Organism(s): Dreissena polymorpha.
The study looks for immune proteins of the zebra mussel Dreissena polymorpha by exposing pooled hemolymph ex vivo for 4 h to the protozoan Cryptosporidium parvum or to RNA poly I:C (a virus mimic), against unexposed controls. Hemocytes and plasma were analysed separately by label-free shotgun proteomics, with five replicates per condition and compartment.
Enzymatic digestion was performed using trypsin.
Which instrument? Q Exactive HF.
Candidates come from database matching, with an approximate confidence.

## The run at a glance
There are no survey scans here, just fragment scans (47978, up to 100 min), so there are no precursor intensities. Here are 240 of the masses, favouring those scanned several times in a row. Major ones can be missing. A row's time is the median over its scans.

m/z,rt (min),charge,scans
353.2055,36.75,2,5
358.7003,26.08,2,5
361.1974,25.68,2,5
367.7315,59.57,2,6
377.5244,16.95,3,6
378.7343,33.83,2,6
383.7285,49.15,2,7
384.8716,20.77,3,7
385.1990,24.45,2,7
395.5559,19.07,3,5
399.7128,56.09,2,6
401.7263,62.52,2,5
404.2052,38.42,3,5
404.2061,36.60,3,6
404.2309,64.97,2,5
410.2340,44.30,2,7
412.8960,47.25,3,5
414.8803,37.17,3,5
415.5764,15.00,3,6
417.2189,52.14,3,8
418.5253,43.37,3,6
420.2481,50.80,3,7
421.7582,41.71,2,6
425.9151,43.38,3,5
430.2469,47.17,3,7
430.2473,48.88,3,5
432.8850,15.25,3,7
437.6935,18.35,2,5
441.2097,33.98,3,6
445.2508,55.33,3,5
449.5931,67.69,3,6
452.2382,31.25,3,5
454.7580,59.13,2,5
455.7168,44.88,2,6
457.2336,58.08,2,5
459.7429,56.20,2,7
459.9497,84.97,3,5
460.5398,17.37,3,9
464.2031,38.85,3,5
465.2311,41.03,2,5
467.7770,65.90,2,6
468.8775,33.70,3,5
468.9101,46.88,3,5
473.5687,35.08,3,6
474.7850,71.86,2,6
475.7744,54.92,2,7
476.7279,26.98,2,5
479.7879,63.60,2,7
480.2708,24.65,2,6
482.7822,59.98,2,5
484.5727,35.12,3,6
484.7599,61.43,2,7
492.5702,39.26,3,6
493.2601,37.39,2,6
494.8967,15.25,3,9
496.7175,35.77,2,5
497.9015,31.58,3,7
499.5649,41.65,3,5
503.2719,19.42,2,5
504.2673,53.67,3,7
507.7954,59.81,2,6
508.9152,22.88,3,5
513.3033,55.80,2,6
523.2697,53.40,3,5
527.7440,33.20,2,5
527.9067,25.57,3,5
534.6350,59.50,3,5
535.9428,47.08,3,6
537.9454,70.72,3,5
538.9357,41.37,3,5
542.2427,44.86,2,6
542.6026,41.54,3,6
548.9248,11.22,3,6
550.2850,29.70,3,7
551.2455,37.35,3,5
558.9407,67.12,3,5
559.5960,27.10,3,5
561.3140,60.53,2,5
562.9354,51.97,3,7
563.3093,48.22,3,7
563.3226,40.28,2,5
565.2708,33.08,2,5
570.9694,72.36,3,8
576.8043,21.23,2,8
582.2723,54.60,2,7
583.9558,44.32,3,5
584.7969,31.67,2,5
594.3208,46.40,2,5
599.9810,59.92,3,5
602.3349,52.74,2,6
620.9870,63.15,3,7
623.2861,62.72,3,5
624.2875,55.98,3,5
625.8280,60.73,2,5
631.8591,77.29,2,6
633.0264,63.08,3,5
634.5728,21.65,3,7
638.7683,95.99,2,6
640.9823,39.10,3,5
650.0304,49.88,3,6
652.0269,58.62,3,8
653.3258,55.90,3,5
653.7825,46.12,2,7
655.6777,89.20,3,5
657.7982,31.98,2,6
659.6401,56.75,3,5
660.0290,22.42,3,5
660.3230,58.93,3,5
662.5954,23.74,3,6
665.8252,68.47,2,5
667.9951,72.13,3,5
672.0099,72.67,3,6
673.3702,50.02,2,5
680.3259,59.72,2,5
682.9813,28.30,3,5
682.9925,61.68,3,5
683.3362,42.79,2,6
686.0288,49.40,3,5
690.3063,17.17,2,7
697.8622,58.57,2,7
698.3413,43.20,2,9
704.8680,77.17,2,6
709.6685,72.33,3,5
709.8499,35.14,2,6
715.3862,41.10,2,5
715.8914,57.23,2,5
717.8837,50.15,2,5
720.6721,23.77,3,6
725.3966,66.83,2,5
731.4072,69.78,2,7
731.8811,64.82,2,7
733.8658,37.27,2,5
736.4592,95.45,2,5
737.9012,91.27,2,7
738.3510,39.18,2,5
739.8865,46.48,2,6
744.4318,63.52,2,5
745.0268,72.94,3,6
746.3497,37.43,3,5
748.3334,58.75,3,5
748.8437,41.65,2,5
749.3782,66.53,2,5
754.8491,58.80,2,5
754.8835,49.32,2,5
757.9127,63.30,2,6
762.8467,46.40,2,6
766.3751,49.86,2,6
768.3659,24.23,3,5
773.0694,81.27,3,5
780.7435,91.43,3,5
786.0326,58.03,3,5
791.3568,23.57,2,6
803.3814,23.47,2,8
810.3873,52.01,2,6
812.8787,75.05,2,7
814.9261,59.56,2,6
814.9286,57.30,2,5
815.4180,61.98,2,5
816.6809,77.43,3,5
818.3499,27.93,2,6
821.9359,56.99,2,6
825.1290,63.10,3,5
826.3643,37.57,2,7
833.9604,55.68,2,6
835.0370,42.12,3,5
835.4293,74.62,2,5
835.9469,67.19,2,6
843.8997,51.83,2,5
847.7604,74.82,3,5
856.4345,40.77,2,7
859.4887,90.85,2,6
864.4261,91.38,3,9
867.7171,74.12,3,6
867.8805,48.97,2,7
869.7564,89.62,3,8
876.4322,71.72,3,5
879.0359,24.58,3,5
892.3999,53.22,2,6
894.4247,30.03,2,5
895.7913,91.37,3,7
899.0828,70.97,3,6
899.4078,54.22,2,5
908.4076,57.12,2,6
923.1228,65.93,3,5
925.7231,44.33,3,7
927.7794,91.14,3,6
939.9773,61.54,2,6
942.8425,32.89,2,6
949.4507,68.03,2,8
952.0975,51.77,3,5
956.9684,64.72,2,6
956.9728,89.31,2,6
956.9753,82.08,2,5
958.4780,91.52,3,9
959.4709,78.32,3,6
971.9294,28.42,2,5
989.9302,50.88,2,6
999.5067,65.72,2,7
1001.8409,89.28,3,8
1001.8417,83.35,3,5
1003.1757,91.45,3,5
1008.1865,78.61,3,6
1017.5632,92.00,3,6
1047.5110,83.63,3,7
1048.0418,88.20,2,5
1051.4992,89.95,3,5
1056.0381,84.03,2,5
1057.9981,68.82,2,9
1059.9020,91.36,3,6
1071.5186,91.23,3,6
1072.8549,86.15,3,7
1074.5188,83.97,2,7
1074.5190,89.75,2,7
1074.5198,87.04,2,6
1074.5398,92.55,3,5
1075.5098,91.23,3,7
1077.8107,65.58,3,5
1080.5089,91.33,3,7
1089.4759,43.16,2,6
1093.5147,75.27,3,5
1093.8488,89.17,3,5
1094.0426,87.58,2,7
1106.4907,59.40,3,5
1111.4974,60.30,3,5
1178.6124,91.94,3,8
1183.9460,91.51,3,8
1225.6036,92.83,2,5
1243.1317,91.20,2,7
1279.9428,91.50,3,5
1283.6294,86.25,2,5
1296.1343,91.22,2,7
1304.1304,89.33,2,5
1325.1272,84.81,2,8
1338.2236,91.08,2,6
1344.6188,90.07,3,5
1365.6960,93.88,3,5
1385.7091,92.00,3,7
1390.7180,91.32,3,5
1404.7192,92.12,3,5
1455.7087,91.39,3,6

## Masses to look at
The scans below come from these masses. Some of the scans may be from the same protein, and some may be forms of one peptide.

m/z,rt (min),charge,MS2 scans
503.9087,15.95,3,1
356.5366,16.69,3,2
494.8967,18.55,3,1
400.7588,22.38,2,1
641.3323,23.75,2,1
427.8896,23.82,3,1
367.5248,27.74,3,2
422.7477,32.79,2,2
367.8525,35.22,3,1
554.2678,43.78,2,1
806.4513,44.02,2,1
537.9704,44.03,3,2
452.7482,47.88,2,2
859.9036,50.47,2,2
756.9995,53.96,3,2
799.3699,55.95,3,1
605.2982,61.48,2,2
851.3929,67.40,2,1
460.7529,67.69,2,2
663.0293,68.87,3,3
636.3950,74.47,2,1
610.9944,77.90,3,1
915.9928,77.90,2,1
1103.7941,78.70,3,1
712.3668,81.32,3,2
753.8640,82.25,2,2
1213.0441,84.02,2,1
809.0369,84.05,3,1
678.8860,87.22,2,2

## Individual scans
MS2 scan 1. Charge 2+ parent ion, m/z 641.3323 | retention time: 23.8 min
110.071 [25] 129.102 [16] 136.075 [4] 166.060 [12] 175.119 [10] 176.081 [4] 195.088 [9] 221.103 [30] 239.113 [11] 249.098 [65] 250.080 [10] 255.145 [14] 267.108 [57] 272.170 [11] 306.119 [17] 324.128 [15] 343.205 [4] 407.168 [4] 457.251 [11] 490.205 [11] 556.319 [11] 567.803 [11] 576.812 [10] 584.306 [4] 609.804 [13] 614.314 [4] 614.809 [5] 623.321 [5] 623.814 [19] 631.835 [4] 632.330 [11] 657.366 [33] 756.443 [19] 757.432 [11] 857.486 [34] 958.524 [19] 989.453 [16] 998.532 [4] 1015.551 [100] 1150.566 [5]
Peptide candidates:
1) EHGTTVTVNAPR (firm, 99%)
Source protein: Maltase (DPMN_083432, A0A9D3Y8W0)
Assignments: 175.119 = y1, 272.170 = y2, 343.205 = y3, 457.251 = y4, 556.319 = y5, 657.366 = y6, 756.443 = y7, 857.486 = y8, 958.524 = y9, 1015.551 = y10, 576.812 = y11²⁺, 267.108 = b2, 324.128 = b3, 255.145 = y2-NH3, 998.532 = y10-NH3, 567.803 = y11-H2O²⁺, 249.098 = b2-H2O, 306.119 = b3-H2O, 407.168 = b4-H2O, 239.113 = a2, 632.330 = precursor-H2O²⁺, 195.088 = internal-HG, 110.071 = H immonium

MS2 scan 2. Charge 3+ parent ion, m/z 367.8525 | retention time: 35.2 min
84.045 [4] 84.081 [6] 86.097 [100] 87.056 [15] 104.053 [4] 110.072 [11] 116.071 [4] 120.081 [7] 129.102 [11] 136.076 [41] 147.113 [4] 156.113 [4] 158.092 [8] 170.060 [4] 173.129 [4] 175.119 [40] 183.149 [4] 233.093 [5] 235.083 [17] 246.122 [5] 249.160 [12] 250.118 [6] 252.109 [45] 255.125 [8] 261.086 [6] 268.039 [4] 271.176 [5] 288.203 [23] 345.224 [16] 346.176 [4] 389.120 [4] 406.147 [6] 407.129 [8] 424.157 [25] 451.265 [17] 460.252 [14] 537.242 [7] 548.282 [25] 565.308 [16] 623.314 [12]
Peptide candidates:
1) NHN(+0.98)GINYLR (good, 95%)
Source protein: Maltase (DPMN_083432, A0A9D3Y8W0)
Assignments: 175.119 = y1, 288.203 = y2, 451.265 = y3, 565.308 = y4, 252.109 = b2, 424.157 = b4, 537.242 = b5, 158.092 = y1-NH3, 271.176 = y2-NH3, 548.282 = y4-NH3, 235.083 = b2-NH3, 406.147 = b4-H2O, 407.129 = b4-NH3, 87.056 = a1, 86.097 = L/I immonium, 110.072 = H immonium, 136.076 = Y immonium

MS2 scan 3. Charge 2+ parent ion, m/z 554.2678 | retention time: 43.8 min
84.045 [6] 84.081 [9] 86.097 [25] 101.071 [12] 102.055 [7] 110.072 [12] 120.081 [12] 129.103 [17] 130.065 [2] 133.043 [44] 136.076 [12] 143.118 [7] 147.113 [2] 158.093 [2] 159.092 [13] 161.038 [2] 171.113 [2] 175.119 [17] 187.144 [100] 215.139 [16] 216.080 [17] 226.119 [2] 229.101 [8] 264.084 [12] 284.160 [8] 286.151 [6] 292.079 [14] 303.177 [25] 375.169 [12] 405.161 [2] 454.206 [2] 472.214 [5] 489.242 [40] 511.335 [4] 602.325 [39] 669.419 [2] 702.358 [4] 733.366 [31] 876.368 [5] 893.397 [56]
Peptide candidates:
1) TLC(+57.02)MIGEQR (firm, 99%)
Source protein: Maltase (DPMN_083432, A0A9D3Y8W0)
Assignments: 175.119 = y1, 303.177 = y2, 489.242 = y4, 602.325 = y5, 733.366 = y6, 893.397 = y7, 215.139 = b2, 375.169 = b3, 158.093 = y1-NH3, 286.151 = y2-NH3, 472.214 = y4-NH3, 876.368 = y7-NH3, 187.144 = a2, 143.118 = internal-IG-CO, 171.113 = internal-IG, 264.084 = internal-C(+57.02)M-CO, 292.079 = internal-C(+57.02)M, 405.161 = internal-LC(+57.02)M, 84.045 = E-H2O immonium, 86.097 = L/I immonium, 101.071 = Q immonium, 102.055 = E immonium, 133.043 = C(cam) immonium

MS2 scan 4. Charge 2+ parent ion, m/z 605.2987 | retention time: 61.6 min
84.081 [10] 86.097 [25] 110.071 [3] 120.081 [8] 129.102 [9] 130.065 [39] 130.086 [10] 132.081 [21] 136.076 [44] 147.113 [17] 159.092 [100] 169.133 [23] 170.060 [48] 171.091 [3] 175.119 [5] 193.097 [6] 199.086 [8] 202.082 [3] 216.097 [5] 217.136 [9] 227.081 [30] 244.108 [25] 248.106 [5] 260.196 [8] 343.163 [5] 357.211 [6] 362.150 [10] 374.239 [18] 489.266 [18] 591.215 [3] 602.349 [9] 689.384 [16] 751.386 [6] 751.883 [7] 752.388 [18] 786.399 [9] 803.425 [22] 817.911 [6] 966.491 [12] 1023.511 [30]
Peptide candidates:
1) WGYNSLDNLK (firm, 99%)
Source protein: Maltase (DPMN_083432, A0A9D3Y8W0)
Assignments: 147.113 = y1, 260.196 = y2, 374.239 = y3, 489.266 = y4, 602.349 = y5, 689.384 = y6, 803.425 = y7, 966.491 = y8, 1023.511 = y9, 244.108 = b2, 129.102 = y1-H2O, 130.086 = y1-NH3, 357.211 = y3-NH3, 786.399 = y7-NH3, 591.215 = b5-NH3, 202.082 = internal-NS, 343.163 = internal-LDN, 84.081 = K-NH3 immonium, 86.097 = L/I immonium, 136.076 = Y immonium, 159.092 = W immonium

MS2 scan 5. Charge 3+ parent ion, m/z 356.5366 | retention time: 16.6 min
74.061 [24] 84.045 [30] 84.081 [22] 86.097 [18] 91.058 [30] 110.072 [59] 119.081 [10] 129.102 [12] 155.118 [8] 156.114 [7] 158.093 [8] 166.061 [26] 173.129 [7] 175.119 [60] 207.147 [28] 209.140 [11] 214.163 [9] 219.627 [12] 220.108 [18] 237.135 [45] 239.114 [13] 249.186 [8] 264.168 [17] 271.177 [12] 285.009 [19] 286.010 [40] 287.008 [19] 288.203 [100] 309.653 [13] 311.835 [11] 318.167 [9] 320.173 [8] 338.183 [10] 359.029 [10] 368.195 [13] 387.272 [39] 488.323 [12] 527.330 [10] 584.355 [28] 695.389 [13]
Peptide candidates:
1) VHTQGGTVIR (firm, 99%)
Source protein: Maltase (DPMN_083432, A0A9D3Y8W0)
Assignments: 175.119 = y1, 288.203 = y2, 387.272 = y3, 488.323 = y4, 237.135 = b2, 338.183 = b3, 158.093 = y1-NH3, 271.177 = y2-NH3, 527.330 = y5-H2O, 264.168 = y5-H2O²⁺, 584.355 = y6-H2O, 320.173 = b3-H2O, 209.140 = a2, 239.114 = internal-HT, 74.061 = T immonium, 84.045 = Q-NH3 immonium, 86.097 = L/I immonium, 110.072 = H immonium

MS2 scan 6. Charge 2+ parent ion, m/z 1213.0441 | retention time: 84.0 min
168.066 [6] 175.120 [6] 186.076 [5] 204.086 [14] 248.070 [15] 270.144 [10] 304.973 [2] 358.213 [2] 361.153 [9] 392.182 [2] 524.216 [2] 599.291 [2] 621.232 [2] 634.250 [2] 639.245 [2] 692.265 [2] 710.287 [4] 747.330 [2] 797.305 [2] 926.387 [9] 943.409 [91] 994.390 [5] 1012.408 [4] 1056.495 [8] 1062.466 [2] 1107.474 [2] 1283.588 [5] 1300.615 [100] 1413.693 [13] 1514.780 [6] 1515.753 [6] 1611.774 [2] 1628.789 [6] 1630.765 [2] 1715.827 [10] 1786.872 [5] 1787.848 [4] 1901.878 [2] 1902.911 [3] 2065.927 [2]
Peptide candidates:
1) SC(+57.02)IYDASNTLPFIPSC(+57.02)YFNR (good, 90%)
Source protein: Maltase (DPMN_083432, A0A9D3Y8W0)
Assignments: 175.120 = y1, 599.291 = y4, 943.409 = y7, 1056.495 = y8, 1300.615 = y10, 1413.693 = y11, 1628.789 = y13, 1715.827 = y14, 1786.872 = y15, 1901.878 = y16, 248.070 = b2, 361.153 = b3, 524.216 = b4, 639.245 = b5, 710.287 = b6, 797.305 = b7, 1012.408 = b9, 926.387 = y7-NH3, 1283.588 = y10-NH3, 1611.774 = y13-NH3, 621.232 = b5-H2O, 692.265 = b6-H2O, 994.390 = b9-H2O, 1107.474 = b10-H2O, 358.213 = internal-LPF, 392.182 = internal-IYD

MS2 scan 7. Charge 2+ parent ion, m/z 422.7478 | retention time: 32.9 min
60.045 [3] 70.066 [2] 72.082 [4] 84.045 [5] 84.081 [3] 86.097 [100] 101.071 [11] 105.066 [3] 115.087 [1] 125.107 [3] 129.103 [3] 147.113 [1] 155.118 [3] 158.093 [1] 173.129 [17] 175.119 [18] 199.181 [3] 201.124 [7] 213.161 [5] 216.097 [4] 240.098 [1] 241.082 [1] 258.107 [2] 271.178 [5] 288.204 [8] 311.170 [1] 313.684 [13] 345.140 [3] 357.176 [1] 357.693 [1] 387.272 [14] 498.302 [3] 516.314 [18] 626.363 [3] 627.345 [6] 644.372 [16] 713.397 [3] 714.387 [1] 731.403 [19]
Peptide candidates:
1) LSQEVLR (firm, 98%)
Source protein: F-actin cross-linking protein (DPMN_090261, A0A9D4KXE1)
Assignments: 175.119 = y1, 288.204 = y2, 387.272 = y3, 516.314 = y4, 644.372 = y5, 731.403 = y6, 201.124 = b2, 158.093 = y1-NH3, 271.178 = y2-NH3, 498.302 = y4-H2O, 626.363 = y5-H2O, 627.345 = y5-NH3, 313.684 = y5-H2O²⁺, 713.397 = y6-H2O, 357.693 = y6-NH3²⁺, 311.170 = b3-H2O, 173.129 = a2, 213.161 = internal-VL, 216.097 = internal-SQ, 240.098 = internal-QE-H2O, 258.107 = internal-QE, 345.140 = internal-SQE, 357.176 = internal-QEV, 60.045 = S immonium, 72.082 = V immonium, 84.045 = E-H2O immonium, 86.097 = L/I immonium, 101.071 = Q immonium

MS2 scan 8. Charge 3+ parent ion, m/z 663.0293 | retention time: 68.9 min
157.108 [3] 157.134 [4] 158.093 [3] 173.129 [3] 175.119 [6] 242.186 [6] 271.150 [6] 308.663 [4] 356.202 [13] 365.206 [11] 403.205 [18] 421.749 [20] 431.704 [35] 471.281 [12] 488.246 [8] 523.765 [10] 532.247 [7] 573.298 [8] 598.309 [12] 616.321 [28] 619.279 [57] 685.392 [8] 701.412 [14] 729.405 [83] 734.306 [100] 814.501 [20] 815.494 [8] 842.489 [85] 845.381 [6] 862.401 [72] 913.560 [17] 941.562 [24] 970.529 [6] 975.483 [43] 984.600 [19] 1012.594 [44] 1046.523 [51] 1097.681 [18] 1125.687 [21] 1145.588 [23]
Peptide candidates:
1) RNPFTLLVALKDSENGGR (firm, 99%)
Source protein: Maltase (DPMN_083432, A0A9D3Y8W0)
Assignments: 175.119 = y1, 403.205 = y4, 532.247 = y5, 619.279 = y6, 734.306 = y7, 862.401 = y8, 431.704 = y8²⁺, 975.483 = y9, 488.246 = y9²⁺, 1046.523 = y10, 523.765 = y10²⁺, 1145.588 = y11, 573.298 = y11²⁺, 271.150 = b2, 616.321 = b5, 308.663 = b5²⁺, 729.405 = b6, 365.206 = b6²⁺, 842.489 = b7, 421.749 = b7²⁺, 941.562 = b8, 471.281 = b8²⁺, 1012.594 = b9, 1125.687 = b10, 157.108 = y1-H2O, 158.093 = y1-NH3, 845.381 = y8-NH3, 598.309 = b5-H2O, 356.202 = b6-H2O²⁺, 701.412 = a6, 913.560 = a8, 984.600 = a9, 1097.681 = a10, 242.186 = internal-LK

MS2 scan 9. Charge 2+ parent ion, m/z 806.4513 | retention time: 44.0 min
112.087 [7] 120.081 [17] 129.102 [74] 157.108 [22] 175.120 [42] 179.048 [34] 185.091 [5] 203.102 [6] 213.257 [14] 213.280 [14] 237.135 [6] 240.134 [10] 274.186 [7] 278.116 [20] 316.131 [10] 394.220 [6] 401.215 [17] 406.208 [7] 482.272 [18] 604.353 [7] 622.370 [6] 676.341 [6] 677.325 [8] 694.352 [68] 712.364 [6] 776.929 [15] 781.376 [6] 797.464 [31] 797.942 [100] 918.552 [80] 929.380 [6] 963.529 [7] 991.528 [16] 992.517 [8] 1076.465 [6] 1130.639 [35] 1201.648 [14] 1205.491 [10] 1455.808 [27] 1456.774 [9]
Peptide candidates:
1) RPVEPDSPIPLHVR (firm, 99%)
Source protein: Maltase (DPMN_083432, A0A9D3Y8W0)
Assignments: 175.120 = y1, 274.186 = y2, 918.552 = y8, 1130.639 = y10, 1455.808 = y13, 482.272 = b4, 694.352 = b6, 781.376 = b7, 991.528 = b9, 1201.648 = b11, 157.108 = y1-H2O, 394.220 = y3-NH3, 604.353 = y5-NH3, 237.135 = b2-NH3, 676.341 = b6-H2O, 677.325 = b6-NH3, 963.529 = a9, 797.942 = precursor-NH3²⁺, 185.091 = internal-SP, 112.087 = R-NH3 immonium

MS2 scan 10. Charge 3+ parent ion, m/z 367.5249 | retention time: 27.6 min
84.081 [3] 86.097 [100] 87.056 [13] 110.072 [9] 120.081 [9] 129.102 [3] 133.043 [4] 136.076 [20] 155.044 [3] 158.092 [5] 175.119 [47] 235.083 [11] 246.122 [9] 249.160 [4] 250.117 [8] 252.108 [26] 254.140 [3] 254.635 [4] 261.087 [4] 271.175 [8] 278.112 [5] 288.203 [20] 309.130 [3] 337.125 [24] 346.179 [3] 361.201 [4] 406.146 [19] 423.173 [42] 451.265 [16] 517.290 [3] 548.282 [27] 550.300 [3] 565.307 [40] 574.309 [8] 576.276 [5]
Relative to scan 2, the neutral mass is about 0.98 Da lighter. Recurring here: scan 2's b2, y1, y2, y3 and y4. Moved by the same mass: that scan's b4 to 423.173.
Peptide candidates:
1) NHNGINYLR (firm, 99%)
Source protein: Maltase (DPMN_083432, A0A9D3Y8W0)
Assignments: 175.119 = y1, 288.203 = y2, 451.265 = y3, 565.307 = y4, 252.108 = b2, 423.173 = b4, 158.092 = y1-NH3, 271.175 = y2-NH3, 548.282 = y4-NH3, 235.083 = b2-NH3, 406.146 = b4-NH3, 87.056 = a1, 250.117 = internal-NY-CO, 278.112 = internal-NY, 309.130 = internal-HNG, 86.097 = L/I immonium, 110.072 = H immonium, 136.076 = Y immonium

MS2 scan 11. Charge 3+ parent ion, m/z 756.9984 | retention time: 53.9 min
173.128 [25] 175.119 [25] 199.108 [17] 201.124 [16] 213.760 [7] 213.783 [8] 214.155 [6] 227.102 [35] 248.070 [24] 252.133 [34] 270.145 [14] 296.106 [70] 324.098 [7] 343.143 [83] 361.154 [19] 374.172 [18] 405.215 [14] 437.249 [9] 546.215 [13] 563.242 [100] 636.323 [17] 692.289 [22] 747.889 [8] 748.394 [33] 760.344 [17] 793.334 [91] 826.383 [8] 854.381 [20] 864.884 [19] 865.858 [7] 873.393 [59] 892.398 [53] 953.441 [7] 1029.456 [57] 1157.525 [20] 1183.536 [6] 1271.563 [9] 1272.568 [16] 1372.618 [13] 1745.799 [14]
Peptide candidates:
1) LSC(+57.02)YPEFTNQHVTEPMC(+57.02)R (firm, 99%)
Source protein: Maltase (DPMN_083432, A0A9D3Y8W0)
Assignments: 175.119 = y1, 563.242 = y4, 692.289 = y5, 793.334 = y6, 892.398 = y7, 1029.456 = y8, 1157.525 = y9, 1271.563 = y10, 1372.618 = y11, 760.344 = y12²⁺, 1745.799 = y14, 873.393 = y14²⁺, 201.124 = b2, 361.154 = b3, 546.215 = y4-NH3, 864.884 = y14-NH3²⁺, 343.143 = b3-H2O, 173.128 = a2, 199.108 = internal-PE-CO, 227.102 = internal-PE, 248.070 = internal-SC(+57.02), 374.172 = internal-PEF

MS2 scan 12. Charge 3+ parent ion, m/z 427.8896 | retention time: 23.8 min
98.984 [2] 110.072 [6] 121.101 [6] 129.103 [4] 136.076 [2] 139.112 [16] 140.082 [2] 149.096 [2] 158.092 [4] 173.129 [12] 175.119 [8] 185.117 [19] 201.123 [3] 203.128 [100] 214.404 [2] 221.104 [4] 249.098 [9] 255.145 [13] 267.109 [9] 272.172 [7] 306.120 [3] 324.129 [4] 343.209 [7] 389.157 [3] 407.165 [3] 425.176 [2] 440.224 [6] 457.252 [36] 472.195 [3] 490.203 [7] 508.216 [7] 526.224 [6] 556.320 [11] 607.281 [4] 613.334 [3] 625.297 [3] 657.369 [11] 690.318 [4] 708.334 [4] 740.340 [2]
Same neutral mass as scan 1, in a different charge state and at about the same time. The peaks in common include that scan's b2, b3, y1, y2, y3, y4, y5 and y6.
Peptide candidates:
1) EHGTTVTVNAPR (firm, 99%)
Source protein: Maltase (DPMN_083432, A0A9D3Y8W0)
Assignments: 175.119 = y1, 272.172 = y2, 343.209 = y3, 457.252 = y4, 556.320 = y5, 657.369 = y6, 267.109 = b2, 324.129 = b3, 425.176 = b4, 526.224 = b5, 625.297 = b6, 158.092 = y1-NH3, 255.145 = y2-NH3, 440.224 = y4-NH3, 249.098 = b2-H2O, 306.120 = b3-H2O, 407.165 = b4-H2O, 508.216 = b5-H2O, 607.281 = b6-H2O, 708.334 = b7-H2O, 173.129 = internal-TV-CO, 201.123 = internal-TV, 110.072 = H immonium

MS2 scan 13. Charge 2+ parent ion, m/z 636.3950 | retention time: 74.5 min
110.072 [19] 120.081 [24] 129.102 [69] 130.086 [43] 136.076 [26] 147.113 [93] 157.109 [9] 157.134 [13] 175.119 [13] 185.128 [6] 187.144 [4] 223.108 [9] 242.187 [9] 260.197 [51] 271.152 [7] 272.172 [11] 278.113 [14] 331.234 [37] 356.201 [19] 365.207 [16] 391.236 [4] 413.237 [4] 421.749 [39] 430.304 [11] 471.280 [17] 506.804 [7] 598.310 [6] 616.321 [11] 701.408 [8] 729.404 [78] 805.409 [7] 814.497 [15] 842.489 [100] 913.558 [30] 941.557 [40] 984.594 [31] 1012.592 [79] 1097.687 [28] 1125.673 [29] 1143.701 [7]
Compared with scan 8, this peptide measures about 715.29 Da lighter. Shared peaks include that scan's b6, b6²⁺, b7, b7²⁺, b8, b8²⁺, b9 and b10. Moved by the same mass: scan 8's y8 to 147.113 (y1 here), y9 to 260.197 (y2 here), y10 to 331.234 (y3 here), y11 to 430.304 (y4 here).
Peptide candidates:
1) RNPFTLLVALK (firm, 99%)
Source protein: Maltase (DPMN_083432, A0A9D3Y8W0)
Assignments: 147.113 = y1, 260.197 = y2, 331.234 = y3, 430.304 = y4, 271.152 = b2, 616.321 = b5, 729.404 = b6, 365.207 = b6²⁺, 842.489 = b7, 421.749 = b7²⁺, 941.557 = b8, 471.280 = b8²⁺, 1012.592 = b9, 506.804 = b9²⁺, 1125.673 = b10, 129.102 = y1-H2O, 130.086 = y1-NH3, 242.187 = y2-H2O, 598.310 = b5-H2O, 356.201 = b6-H2O²⁺, 413.237 = b7-NH3²⁺, 701.408 = a6, 814.497 = a7, 913.558 = a8, 984.594 = a9, 1097.687 = a10, 157.134 = internal-AL-CO, 185.128 = internal-AL, 120.081 = F immonium

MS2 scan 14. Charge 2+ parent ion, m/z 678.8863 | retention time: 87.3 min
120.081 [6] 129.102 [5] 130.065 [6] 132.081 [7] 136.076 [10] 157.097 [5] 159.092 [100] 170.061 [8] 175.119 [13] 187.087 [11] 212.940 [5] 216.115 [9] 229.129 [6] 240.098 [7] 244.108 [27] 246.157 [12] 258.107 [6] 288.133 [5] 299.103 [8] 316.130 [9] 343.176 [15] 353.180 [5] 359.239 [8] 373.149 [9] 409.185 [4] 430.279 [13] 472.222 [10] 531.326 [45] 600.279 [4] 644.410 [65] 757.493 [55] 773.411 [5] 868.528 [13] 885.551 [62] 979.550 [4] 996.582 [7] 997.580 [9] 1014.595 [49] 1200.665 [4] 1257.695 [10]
Peptide candidates:
1) VGWEQLLTAIAR (firm, 99%)
Source protein: F-actin cross-linking protein (DPMN_090261, A0A9D4KXE1)
Assignments: 175.119 = y1, 246.157 = y2, 359.239 = y3, 430.279 = y4, 531.326 = y5, 644.410 = y6, 757.493 = y7, 885.551 = y8, 1014.595 = y9, 1200.665 = y10, 1257.695 = y11, 157.097 = b2, 343.176 = b3, 472.222 = b4, 600.279 = b5, 229.129 = y2-NH3, 868.528 = y8-NH3, 996.582 = y9-H2O, 129.102 = a2, 216.115 = internal-GW-CO, 240.098 = internal-EQ-H2O, 244.108 = internal-GW, 258.107 = internal-EQ, 288.133 = internal-WE-CO, 316.130 = internal-WE, 373.149 = internal-GWE, 159.092 = W immonium

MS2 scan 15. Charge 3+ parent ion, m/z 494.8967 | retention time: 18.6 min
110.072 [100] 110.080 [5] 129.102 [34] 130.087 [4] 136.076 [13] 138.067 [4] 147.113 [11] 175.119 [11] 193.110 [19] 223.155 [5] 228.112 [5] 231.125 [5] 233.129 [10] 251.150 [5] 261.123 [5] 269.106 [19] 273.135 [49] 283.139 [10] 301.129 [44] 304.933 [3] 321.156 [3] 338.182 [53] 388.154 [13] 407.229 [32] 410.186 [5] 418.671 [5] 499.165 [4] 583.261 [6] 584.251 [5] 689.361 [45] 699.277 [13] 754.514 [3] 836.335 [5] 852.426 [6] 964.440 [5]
Peptide candidates:
1) HMHLKHDMDYR (firm, 99%)
Source protein: Maltase (DPMN_083432, A0A9D3Y8W0)
Assignments: 175.119 = y1, 338.182 = y2, 584.251 = y4, 699.277 = y5, 836.335 = y6, 418.671 = y6²⁺, 964.440 = y7, 269.106 = b2, 321.156 = y2-NH3, 388.154 = b3-H2O, 223.155 = internal-HL-CO, 251.150 = internal-HL, 110.072 = H immonium, 136.076 = Y immonium
Looks chimeric with: HYPGQPYK, 2+, precursor 495.25. Ions: 147.113 = y1, 301.129 = b2, 407.229 = y3, 583.261 = b5, 689.361 = y6, 852.426 = y7

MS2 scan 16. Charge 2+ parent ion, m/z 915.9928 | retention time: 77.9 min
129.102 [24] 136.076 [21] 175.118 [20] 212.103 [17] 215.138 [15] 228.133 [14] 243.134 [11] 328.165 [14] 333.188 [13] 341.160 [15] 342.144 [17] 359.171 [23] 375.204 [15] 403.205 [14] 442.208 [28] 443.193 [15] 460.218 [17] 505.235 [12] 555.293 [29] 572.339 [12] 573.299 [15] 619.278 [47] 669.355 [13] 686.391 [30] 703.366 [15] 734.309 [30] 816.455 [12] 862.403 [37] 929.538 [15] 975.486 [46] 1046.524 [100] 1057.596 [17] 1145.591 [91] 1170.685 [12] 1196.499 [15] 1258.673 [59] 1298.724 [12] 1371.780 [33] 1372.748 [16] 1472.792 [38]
Relative to scan 8, this peptide measures about 156.10 Da lighter. Shared peaks include scan 8's y1, y4, y6, y7, y8, y9, y10 and y11. Shifted by that mass: scan 8's b5 to 460.218 (b4 here), b6 to 573.299 (b5 here), b7 to 686.391 (b6 here).
Peptide candidates:
1) NPFTLLVALKDSENGGR (firm, 99%)
Source protein: Maltase (DPMN_083432, A0A9D3Y8W0)
Assignments: 175.118 = y1, 403.205 = y4, 619.278 = y6, 734.309 = y7, 862.403 = y8, 975.486 = y9, 1046.524 = y10, 1145.591 = y11, 1258.673 = y12, 1472.792 = y14, 212.103 = b2, 359.171 = b3, 460.218 = b4, 573.299 = b5, 686.391 = b6, 341.160 = b3-H2O, 342.144 = b3-NH3, 442.208 = b4-H2O, 443.193 = b4-NH3, 555.293 = b5-H2O, 669.355 = b6-NH3, 215.138 = internal-TL, 572.339 = internal-PFTLL

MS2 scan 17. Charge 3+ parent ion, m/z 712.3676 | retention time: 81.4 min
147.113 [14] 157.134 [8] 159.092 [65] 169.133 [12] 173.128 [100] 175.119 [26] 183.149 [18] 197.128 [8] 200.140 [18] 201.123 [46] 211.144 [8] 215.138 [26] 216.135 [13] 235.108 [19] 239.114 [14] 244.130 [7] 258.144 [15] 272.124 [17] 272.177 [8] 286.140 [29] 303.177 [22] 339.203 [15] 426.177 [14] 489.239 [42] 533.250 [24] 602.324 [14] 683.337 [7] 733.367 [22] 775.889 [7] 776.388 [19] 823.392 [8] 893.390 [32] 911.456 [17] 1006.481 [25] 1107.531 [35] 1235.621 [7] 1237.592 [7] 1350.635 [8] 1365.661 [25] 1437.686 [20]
Compared with scan 3, the neutral mass is about 1027.56 Da heavier. Recurring here: that scan's y1, y2, y4, y5, y6 and y7.
Peptide candidates:
1) SLLGDVLSDKTLC(+57.02)MIGEQR (firm, 99%)
Source protein: Maltase (DPMN_083432, A0A9D3Y8W0)
Assignments: 175.119 = y1, 303.177 = y2, 489.239 = y4, 602.324 = y5, 733.367 = y6, 893.390 = y7, 1006.481 = y8, 1107.531 = y9, 1235.621 = y10, 1350.635 = y11, 1437.686 = y12, 775.889 = y13²⁺, 911.456 = y16²⁺, 201.123 = b2, 173.128 = a2, 197.128 = internal-TL-H2O, 215.138 = internal-TL, 216.135 = internal-DK-CO, 244.130 = internal-DK, 272.124 = internal-GDV, 286.140 = internal-LGD

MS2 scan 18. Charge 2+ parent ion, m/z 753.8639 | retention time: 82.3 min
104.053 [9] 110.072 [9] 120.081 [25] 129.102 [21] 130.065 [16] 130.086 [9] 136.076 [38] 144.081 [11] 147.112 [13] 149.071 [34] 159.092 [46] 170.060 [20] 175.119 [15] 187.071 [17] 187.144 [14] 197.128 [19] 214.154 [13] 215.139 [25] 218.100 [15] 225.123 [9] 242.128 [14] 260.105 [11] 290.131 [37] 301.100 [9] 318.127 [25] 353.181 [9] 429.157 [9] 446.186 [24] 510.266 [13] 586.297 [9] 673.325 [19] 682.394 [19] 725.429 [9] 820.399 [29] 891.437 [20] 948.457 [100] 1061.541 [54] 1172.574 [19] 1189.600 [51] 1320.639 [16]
Peptide candidates:
1) WMQLGAFYTFSR (firm, 99%)
Source protein: Maltase (DPMN_083432, A0A9D3Y8W0)
Assignments: 175.119 = y1, 510.266 = y4, 673.325 = y5, 820.399 = y6, 891.437 = y7, 948.457 = y8, 1061.541 = y9, 1189.600 = y10, 1320.639 = y11, 318.127 = b2, 446.186 = b3, 1172.574 = y10-NH3, 586.297 = y10-H2O²⁺, 429.157 = b3-NH3, 290.131 = a2, 260.105 = internal-MQ, 104.053 = M immonium, 120.081 = F immonium, 136.076 = Y immonium, 159.092 = W immonium

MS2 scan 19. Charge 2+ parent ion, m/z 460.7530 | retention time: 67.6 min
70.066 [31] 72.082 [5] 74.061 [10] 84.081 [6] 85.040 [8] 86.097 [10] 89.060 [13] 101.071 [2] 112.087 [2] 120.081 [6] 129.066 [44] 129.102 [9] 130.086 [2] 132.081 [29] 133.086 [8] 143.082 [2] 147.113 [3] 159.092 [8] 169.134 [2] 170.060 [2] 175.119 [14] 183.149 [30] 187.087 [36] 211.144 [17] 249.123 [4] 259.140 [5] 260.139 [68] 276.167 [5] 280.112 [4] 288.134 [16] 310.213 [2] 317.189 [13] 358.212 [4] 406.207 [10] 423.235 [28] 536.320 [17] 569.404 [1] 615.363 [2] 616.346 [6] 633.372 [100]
Peptide candidates:
1) TWPIFTR (firm, 99%)
Source protein: Maltase (DPMN_083432, A0A9D3Y8W0)
Assignments: 175.119 = y1, 276.167 = y2, 423.235 = y3, 536.320 = y4, 633.372 = y5, 317.189 = y5²⁺, 288.134 = b2, 259.140 = y2-NH3, 406.207 = y3-NH3, 615.363 = y5-H2O, 616.346 = y5-NH3, 74.061 = a1, 260.139 = a2, 183.149 = internal-PI-CO, 211.144 = internal-PI, 249.123 = internal-FT, 358.212 = internal-PIF, 70.066 = P immonium, 86.097 = L/I immonium, 112.087 = R-NH3 immonium, 120.081 = F immonium, 159.092 = W immonium

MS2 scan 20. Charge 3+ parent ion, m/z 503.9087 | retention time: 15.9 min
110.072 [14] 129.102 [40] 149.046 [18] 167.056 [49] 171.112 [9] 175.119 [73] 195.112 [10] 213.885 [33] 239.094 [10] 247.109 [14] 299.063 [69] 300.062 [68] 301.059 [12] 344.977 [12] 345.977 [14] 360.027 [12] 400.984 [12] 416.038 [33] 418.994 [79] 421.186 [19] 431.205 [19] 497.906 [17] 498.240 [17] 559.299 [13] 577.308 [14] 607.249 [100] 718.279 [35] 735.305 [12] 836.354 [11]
Peptide candidates:
1) EYRKPTQGEMDR (firm, 99%)
Source protein: Maltase (DPMN_083432, A0A9D3Y8W0)
Assignments: 175.119 = y1, 421.186 = y3, 607.249 = y5, 735.305 = y6, 836.354 = y7, 577.308 = b4, 718.279 = y6-NH3, 431.205 = b3-H2O, 559.299 = b4-H2O, 497.906 = precursor-H2O³⁺, 498.240 = precursor-H2O³⁺ isotope

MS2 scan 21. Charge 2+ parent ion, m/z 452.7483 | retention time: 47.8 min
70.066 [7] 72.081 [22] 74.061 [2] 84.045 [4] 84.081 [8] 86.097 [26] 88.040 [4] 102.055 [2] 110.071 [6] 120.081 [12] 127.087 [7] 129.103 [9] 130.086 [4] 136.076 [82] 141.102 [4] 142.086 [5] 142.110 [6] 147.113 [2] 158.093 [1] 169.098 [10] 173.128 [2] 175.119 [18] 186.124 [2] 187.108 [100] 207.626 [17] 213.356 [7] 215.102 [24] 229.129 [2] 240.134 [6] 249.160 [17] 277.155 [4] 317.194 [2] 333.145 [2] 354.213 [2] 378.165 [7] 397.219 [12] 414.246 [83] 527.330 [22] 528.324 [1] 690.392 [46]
Peptide candidates:
1) DVYLPAAR (firm, 99%)
Source protein: Maltase (DPMN_083432, A0A9D3Y8W0)
Assignments: 175.119 = y1, 317.194 = y3, 414.246 = y4, 207.626 = y4²⁺, 527.330 = y5, 690.392 = y6, 215.102 = b2, 378.165 = b3, 158.093 = y1-NH3, 229.129 = y2-NH3, 397.219 = y4-NH3, 88.040 = a1, 187.108 = a2, 141.102 = internal-PA-CO, 169.098 = internal-PA, 240.134 = internal-PAA, 249.160 = internal-YL-CO, 277.155 = internal-YL, 70.066 = P immonium, 72.081 = V immonium, 86.097 = L/I immonium, 136.076 = Y immonium

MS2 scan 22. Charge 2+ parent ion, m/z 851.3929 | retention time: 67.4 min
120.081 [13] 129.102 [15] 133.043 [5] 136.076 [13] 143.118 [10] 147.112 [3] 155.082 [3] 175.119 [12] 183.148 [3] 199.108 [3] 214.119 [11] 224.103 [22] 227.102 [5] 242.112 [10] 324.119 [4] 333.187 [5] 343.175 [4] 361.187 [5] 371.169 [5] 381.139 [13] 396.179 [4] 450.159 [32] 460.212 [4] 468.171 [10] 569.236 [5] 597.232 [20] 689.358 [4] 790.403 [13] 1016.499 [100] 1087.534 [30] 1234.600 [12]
Peptide candidates:
1) (-17.03)-QDPGSFAPETGVAEASR (firm, 99%)
Source protein: Maltase (DPMN_083432, A0A9D3Y8W0)
Assignments: 175.119 = y1, 333.187 = y3, 689.358 = y7, 790.403 = y8, 1016.499 = y10, 1087.534 = y11, 1234.600 = y12, 324.119 = b3, 381.139 = b4, 468.171 = b5, 450.159 = b5-H2O, 597.232 = b6-H2O, 155.082 = internal-PG, 199.108 = internal-PE-CO, 224.103 = internal-PGS-H2O, 227.102 = internal-PE, 242.112 = internal-PGS, 120.081 = F immonium

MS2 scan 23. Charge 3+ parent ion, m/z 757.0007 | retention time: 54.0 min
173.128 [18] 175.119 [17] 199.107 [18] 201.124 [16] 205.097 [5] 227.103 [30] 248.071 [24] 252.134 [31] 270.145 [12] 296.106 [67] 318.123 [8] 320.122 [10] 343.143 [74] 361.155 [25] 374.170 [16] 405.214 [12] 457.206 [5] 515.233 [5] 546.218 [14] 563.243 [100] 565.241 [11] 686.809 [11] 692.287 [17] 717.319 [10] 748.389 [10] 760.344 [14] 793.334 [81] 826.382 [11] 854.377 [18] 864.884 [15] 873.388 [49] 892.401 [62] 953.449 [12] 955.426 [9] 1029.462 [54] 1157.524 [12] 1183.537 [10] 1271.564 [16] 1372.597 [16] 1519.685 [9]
The same precursor as scan 11 and at about the same time. Shared peaks include scan 11's y5, y6, y7, y8, y9, y10, y12²⁺ and y14²⁺.
Peptide candidates:
1) LSC(+57.02)YPEFTNQHVTEPMC(+57.02)R (firm, 99%)
Source protein: Maltase (DPMN_083432, A0A9D3Y8W0)
Assignments: 175.119 = y1, 563.243 = y4, 692.287 = y5, 793.334 = y6, 892.401 = y7, 1029.462 = y8, 515.233 = y8²⁺, 1157.524 = y9, 1271.564 = y10, 686.809 = y11²⁺, 1519.685 = y12, 760.344 = y12²⁺, 873.388 = y14²⁺, 201.124 = b2, 361.155 = b3, 318.123 = y2-NH3, 546.218 = y4-NH3, 864.884 = y14-NH3²⁺, 343.143 = b3-H2O, 173.128 = a2, 199.107 = internal-PE-CO, 227.103 = internal-PE, 248.071 = internal-SC(+57.02), 374.170 = internal-PEF, 717.319 = internal-PEFTNQ

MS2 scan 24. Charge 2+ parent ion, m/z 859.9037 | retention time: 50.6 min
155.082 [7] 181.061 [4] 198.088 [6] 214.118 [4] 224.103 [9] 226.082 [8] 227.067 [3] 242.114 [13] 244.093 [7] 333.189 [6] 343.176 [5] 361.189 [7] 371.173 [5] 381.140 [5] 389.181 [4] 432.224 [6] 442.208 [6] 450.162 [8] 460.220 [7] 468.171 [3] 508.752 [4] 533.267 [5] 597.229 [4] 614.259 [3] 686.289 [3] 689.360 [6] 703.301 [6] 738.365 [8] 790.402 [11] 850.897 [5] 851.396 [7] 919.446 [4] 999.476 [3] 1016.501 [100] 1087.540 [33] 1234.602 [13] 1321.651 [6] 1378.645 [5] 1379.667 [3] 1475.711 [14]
Against scan 22, this peptide measures about 17.02 Da heavier. Shared peaks include scan 22's y3, y7, y8, y10, y11 and y12.
Peptide candidates:
1) QDPGSFAPETGVAEASR (firm, 99%)
Source protein: Maltase (DPMN_083432, A0A9D3Y8W0)
Assignments: 333.189 = y3, 533.267 = y5, 689.360 = y7, 790.402 = y8, 919.446 = y9, 460.220 = y9²⁺, 1016.501 = y10, 508.752 = y10²⁺, 1087.540 = y11, 1234.602 = y12, 1321.651 = y13, 1378.645 = y14, 1475.711 = y15, 738.365 = y15²⁺, 244.093 = b2, 703.301 = b7, 999.476 = y10-NH3, 226.082 = b2-H2O, 227.067 = b2-NH3, 381.140 = b4-NH3, 468.171 = b5-NH3, 614.259 = b6-H2O, 686.289 = b7-NH3, 850.897 = precursor-H2O²⁺, 851.396 = precursor-NH3²⁺, 155.082 = internal-PG, 224.103 = internal-PGS-H2O, 242.114 = internal-PGS, 389.181 = internal-PGSF

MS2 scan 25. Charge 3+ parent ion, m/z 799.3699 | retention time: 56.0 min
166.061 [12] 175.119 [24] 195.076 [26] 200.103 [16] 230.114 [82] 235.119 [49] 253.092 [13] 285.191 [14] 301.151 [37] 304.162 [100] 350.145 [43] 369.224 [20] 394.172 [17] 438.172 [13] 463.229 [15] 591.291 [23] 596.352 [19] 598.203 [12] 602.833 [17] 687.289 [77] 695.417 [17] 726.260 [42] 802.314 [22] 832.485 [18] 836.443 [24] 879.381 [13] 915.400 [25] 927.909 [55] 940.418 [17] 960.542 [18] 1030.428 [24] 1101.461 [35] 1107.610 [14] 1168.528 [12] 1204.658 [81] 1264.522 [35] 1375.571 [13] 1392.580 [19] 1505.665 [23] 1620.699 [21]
Peptide candidates:
1) TQAAGIPHDIQYADIDHMDER (firm, 99%)
Source protein: Maltase (DPMN_083432, A0A9D3Y8W0)
Assignments: 175.119 = y1, 304.162 = y2, 687.289 = y5, 802.314 = y6, 915.400 = y7, 1030.428 = y8, 1101.461 = y9, 1264.522 = y10, 1392.580 = y11, 1505.665 = y12, 1620.699 = y13, 879.381 = y14²⁺, 927.909 = y15²⁺, 230.114 = b2, 301.151 = b3, 1375.571 = y11-NH3, 200.103 = internal-QA, 235.119 = internal-PH, 253.092 = internal-HD, 350.145 = internal-PHD, 463.229 = internal-IPHD, 591.291 = internal-PHDIQ

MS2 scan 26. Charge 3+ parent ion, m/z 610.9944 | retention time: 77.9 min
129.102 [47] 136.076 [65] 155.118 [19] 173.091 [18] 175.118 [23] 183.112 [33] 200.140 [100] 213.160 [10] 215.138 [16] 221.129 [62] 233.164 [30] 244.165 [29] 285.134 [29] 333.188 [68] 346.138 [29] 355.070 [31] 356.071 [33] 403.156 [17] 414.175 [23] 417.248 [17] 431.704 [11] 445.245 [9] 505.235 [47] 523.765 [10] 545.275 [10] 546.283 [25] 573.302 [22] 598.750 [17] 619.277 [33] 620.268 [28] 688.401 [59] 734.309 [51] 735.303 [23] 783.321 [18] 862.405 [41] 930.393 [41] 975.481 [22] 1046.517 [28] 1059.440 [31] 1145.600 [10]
Same neutral mass as scan 16, in a different charge state and at about the same time. Shared peaks include that scan's b5, y1, y6, y7, y8, y9, y10 and y11.
Peptide candidates:
1) NPFTLLVALKDSENGGR (firm, 99%)
Source protein: Maltase (DPMN_083432, A0A9D3Y8W0)
Assignments: 175.118 = y1, 619.277 = y6, 734.309 = y7, 862.405 = y8, 431.704 = y8²⁺, 975.481 = y9, 1046.517 = y10, 523.765 = y10²⁺, 1145.600 = y11, 573.302 = b5

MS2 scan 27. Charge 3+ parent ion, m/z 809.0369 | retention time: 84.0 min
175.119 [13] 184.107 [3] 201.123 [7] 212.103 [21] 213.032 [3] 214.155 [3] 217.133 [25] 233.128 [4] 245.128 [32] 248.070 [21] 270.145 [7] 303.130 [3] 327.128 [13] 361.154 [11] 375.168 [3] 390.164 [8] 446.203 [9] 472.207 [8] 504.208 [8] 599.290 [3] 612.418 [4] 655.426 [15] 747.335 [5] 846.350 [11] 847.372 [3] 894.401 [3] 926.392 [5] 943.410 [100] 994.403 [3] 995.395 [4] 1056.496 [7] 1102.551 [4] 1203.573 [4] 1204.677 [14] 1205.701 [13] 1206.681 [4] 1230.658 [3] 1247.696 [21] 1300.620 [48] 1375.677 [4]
Same neutral mass as scan 6, at another charge and at about the same time. Recurring here: that scan's b2, b3, y1, y4, y7, y8 and y10.
Peptide candidates:
1) SC(+57.02)IYDASNTLPFIPSC(+57.02)YFNR (good, 90%)
Source protein: Maltase (DPMN_083432, A0A9D3Y8W0)
Assignments: 175.119 = y1, 599.290 = y4, 846.350 = y6, 943.410 = y7, 472.207 = y7²⁺, 1056.496 = y8, 1203.573 = y9, 1300.620 = y10, 248.070 = b2, 361.154 = b3, 926.392 = y7-NH3, 994.403 = b9-H2O, 995.395 = b9-NH3, 217.133 = internal-PF-CO, 245.128 = internal-PF, 303.130 = internal-SNT

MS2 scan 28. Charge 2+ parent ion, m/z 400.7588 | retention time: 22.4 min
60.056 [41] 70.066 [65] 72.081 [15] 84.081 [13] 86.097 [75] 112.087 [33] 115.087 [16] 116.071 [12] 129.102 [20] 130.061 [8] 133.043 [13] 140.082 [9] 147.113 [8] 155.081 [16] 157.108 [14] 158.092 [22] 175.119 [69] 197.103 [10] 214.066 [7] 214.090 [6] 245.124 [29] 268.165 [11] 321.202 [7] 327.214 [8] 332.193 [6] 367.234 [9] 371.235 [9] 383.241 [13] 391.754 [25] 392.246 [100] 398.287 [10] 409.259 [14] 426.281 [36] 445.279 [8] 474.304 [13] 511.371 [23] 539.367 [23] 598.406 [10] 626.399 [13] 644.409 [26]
Peptide candidates:
1) RGIVISR (firm, 98%)
Source protein: Maltase (DPMN_083432, A0A9D3Y8W0)
Assignments: 175.119 = y1, 474.304 = y4, 644.409 = y6, 327.214 = b3, 426.281 = b4, 539.367 = b5, 626.399 = b6, 157.108 = y1-H2O, 158.092 = y1-NH3, 245.124 = y2-NH3, 197.103 = b2-NH3, 409.259 = b4-NH3, 398.287 = a4, 511.371 = a5, 598.406 = a6, 391.754 = precursor-H2O²⁺, 392.246 = precursor-NH3²⁺, 72.081 = V immonium, 86.097 = L/I immonium, 112.087 = R-NH3 immonium

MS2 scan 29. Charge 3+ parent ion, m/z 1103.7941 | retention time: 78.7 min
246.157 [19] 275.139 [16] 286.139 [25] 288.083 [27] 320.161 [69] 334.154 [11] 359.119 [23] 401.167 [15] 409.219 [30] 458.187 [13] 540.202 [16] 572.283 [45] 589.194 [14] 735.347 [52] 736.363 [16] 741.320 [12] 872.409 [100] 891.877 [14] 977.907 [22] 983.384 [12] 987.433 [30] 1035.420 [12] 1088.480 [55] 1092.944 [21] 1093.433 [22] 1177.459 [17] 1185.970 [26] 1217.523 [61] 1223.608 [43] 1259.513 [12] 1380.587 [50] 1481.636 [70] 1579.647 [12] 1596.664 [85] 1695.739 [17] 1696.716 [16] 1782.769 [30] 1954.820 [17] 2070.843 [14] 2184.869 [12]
Peptide candidates:
1) GYVADGDLFWDDGDSVDTYETDHYYYAR with an M+1 precursor (firm, 99%)
Source protein: Maltase (DPMN_083432, A0A9D3Y8W0)
Assignments: 246.157 = y2, 409.219 = y3, 572.283 = y4, 735.347 = y5, 872.409 = y6, 987.433 = y7, 1088.480 = y8, 1217.523 = y9, 1380.587 = y10, 1481.636 = y11, 741.320 = y11²⁺, 1596.664 = y12, 1695.739 = y13, 1782.769 = y14, 891.877 = y14²⁺, 1954.820 = y16, 977.907 = y16²⁺, 1035.420 = y17²⁺, 2184.869 = y18, 1092.944 = y18²⁺, 1185.970 = y19²⁺, 1259.513 = y20²⁺, 320.161 = b3, 1579.647 = y12-NH3, 1177.459 = y19-NH3²⁺, 286.139 = internal-VAD, 288.083 = internal-DGD, 334.154 = internal-FW, 359.119 = internal-ADGD, 401.167 = internal-DGDL

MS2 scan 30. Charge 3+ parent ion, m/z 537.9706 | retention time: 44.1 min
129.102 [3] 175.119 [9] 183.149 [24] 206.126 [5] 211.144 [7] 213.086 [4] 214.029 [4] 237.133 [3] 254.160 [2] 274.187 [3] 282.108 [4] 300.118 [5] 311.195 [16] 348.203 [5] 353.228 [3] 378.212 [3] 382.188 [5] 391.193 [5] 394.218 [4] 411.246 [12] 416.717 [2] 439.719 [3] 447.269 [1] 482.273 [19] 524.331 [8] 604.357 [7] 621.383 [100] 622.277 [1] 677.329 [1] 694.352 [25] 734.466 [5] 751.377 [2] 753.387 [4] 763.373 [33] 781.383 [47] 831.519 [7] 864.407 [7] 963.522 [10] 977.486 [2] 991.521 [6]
The same neutral mass as scan 9, in a different charge state and at about the same time. The peaks in common include scan 9's b4, b6, b7, b9, y1 and y2.
Peptide candidates:
1) RPVEPDSPIPLHVR (firm, 99%)
Source protein: Maltase (DPMN_083432, A0A9D3Y8W0)
Assignments: 175.119 = y1, 274.187 = y2, 411.246 = y3, 206.126 = y3²⁺, 524.331 = y4, 621.383 = y5, 311.195 = y5²⁺, 734.466 = y6, 831.519 = y7, 254.160 = b2, 353.228 = b3, 482.273 = b4, 694.352 = b6, 781.383 = b7, 391.193 = b7²⁺, 439.719 = b8²⁺, 991.521 = b9, 394.218 = y3-NH3, 604.357 = y5-NH3, 237.133 = b2-NH3, 677.329 = b6-NH3, 763.373 = b7-H2O, 382.188 = b7-H2O²⁺, 753.387 = a7, 963.522 = a9, 183.149 = internal-PI-CO, 211.144 = internal-PI, 213.086 = internal-PD, 282.108 = internal-PDS-H2O, 300.118 = internal-PDS, 348.203 = internal-PLH, 447.269 = internal-PLHV

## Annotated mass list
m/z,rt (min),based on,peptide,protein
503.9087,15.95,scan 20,EYRKPTQGEMDR,Maltase (A0A9D3Y8W0)
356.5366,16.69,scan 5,VHTQGGTVIR,Maltase (A0A9D3Y8W0)
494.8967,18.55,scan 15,HMHLKHDMDYR,Maltase (A0A9D3Y8W0)
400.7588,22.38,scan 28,RGIVISR,Maltase (A0A9D3Y8W0)
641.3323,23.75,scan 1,EHGTTVTVNAPR,Maltase (A0A9D3Y8W0)
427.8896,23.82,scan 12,EHGTTVTVNAPR,Maltase (A0A9D3Y8W0)
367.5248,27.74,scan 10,NHNGINYLR,Maltase (A0A9D3Y8W0)
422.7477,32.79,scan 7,LSQEVLR,F-actin cross-linking protein (A0A9D4KXE1)
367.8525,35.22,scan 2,NHN(+0.98)GINYLR,Maltase (A0A9D3Y8W0)
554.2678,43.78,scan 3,TLC(+57.02)MIGEQR,Maltase (A0A9D3Y8W0)
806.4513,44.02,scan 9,RPVEPDSPIPLHVR,Maltase (A0A9D3Y8W0)
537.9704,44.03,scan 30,RPVEPDSPIPLHVR,Maltase (A0A9D3Y8W0)
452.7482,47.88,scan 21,DVYLPAAR,Maltase (A0A9D3Y8W0)
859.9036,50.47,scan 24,QDPGSFAPETGVAEASR,Maltase (A0A9D3Y8W0)
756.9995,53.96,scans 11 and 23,LSC(+57.02)YPEFTNQHVTEPMC(+57.02)R,Maltase (A0A9D3Y8W0)
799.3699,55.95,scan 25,TQAAGIPHDIQYADIDHMDER,Maltase (A0A9D3Y8W0)
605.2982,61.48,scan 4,WGYNSLDNLK,Maltase (A0A9D3Y8W0)
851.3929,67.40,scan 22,(-17.03)-QDPGSFAPETGVAEASR,Maltase (A0A9D3Y8W0)
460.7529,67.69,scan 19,TWPIFTR,Maltase (A0A9D3Y8W0)
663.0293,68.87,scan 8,RNPFTLLVALKDSENGGR,Maltase (A0A9D3Y8W0)
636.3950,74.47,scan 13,RNPFTLLVALK,Maltase (A0A9D3Y8W0)
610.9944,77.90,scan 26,NPFTLLVALKDSENGGR,Maltase (A0A9D3Y8W0)
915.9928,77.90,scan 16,NPFTLLVALKDSENGGR,Maltase (A0A9D3Y8W0)
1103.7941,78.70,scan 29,GYVADGDLFWDDGDSVDTYETDHYYYAR with an M+1 precursor,Maltase (A0A9D3Y8W0)
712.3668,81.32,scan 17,SLLGDVLSDKTLC(+57.02)MIGEQR,Maltase (A0A9D3Y8W0)
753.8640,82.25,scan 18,WMQLGAFYTFSR,Maltase (A0A9D3Y8W0)
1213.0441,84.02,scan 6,SC(+57.02)IYDASNTLPFIPSC(+57.02)YFNR,Maltase (A0A9D3Y8W0)
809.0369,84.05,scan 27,SC(+57.02)IYDASNTLPFIPSC(+57.02)YFNR,Maltase (A0A9D3Y8W0)
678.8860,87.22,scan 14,VGWEQLLTAIAR,F-actin cross-linking protein (A0A9D4KXE1)

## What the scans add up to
- Scans 1, 2, 3, 4, 5, 6, 8, 9, 10, 11, 12, 13, 15, 16, 17, 18, 19, 20, 21, 22, 23, 24, 25, 26, 27, 28, 29 and 30: 21 peptides of Maltase (DPMN_083432, A0A9D3Y8W0). These scans cover residues 1639-1676, 1769-1782, 1801-1846, 1925-1954, 1957-1976, 2118-2135, 2233-2242, 2248-2268, 2431-2449, 2481-2487, 2603-2612, 2651-2658 and 2670-2681 of its 2752 residues.
- Scans 7 and 14: 2 peptides of F-actin cross-linking protein (DPMN_090261, A0A9D4KXE1). These scans cover residues 570-576 and 713-724 of its 927 residues.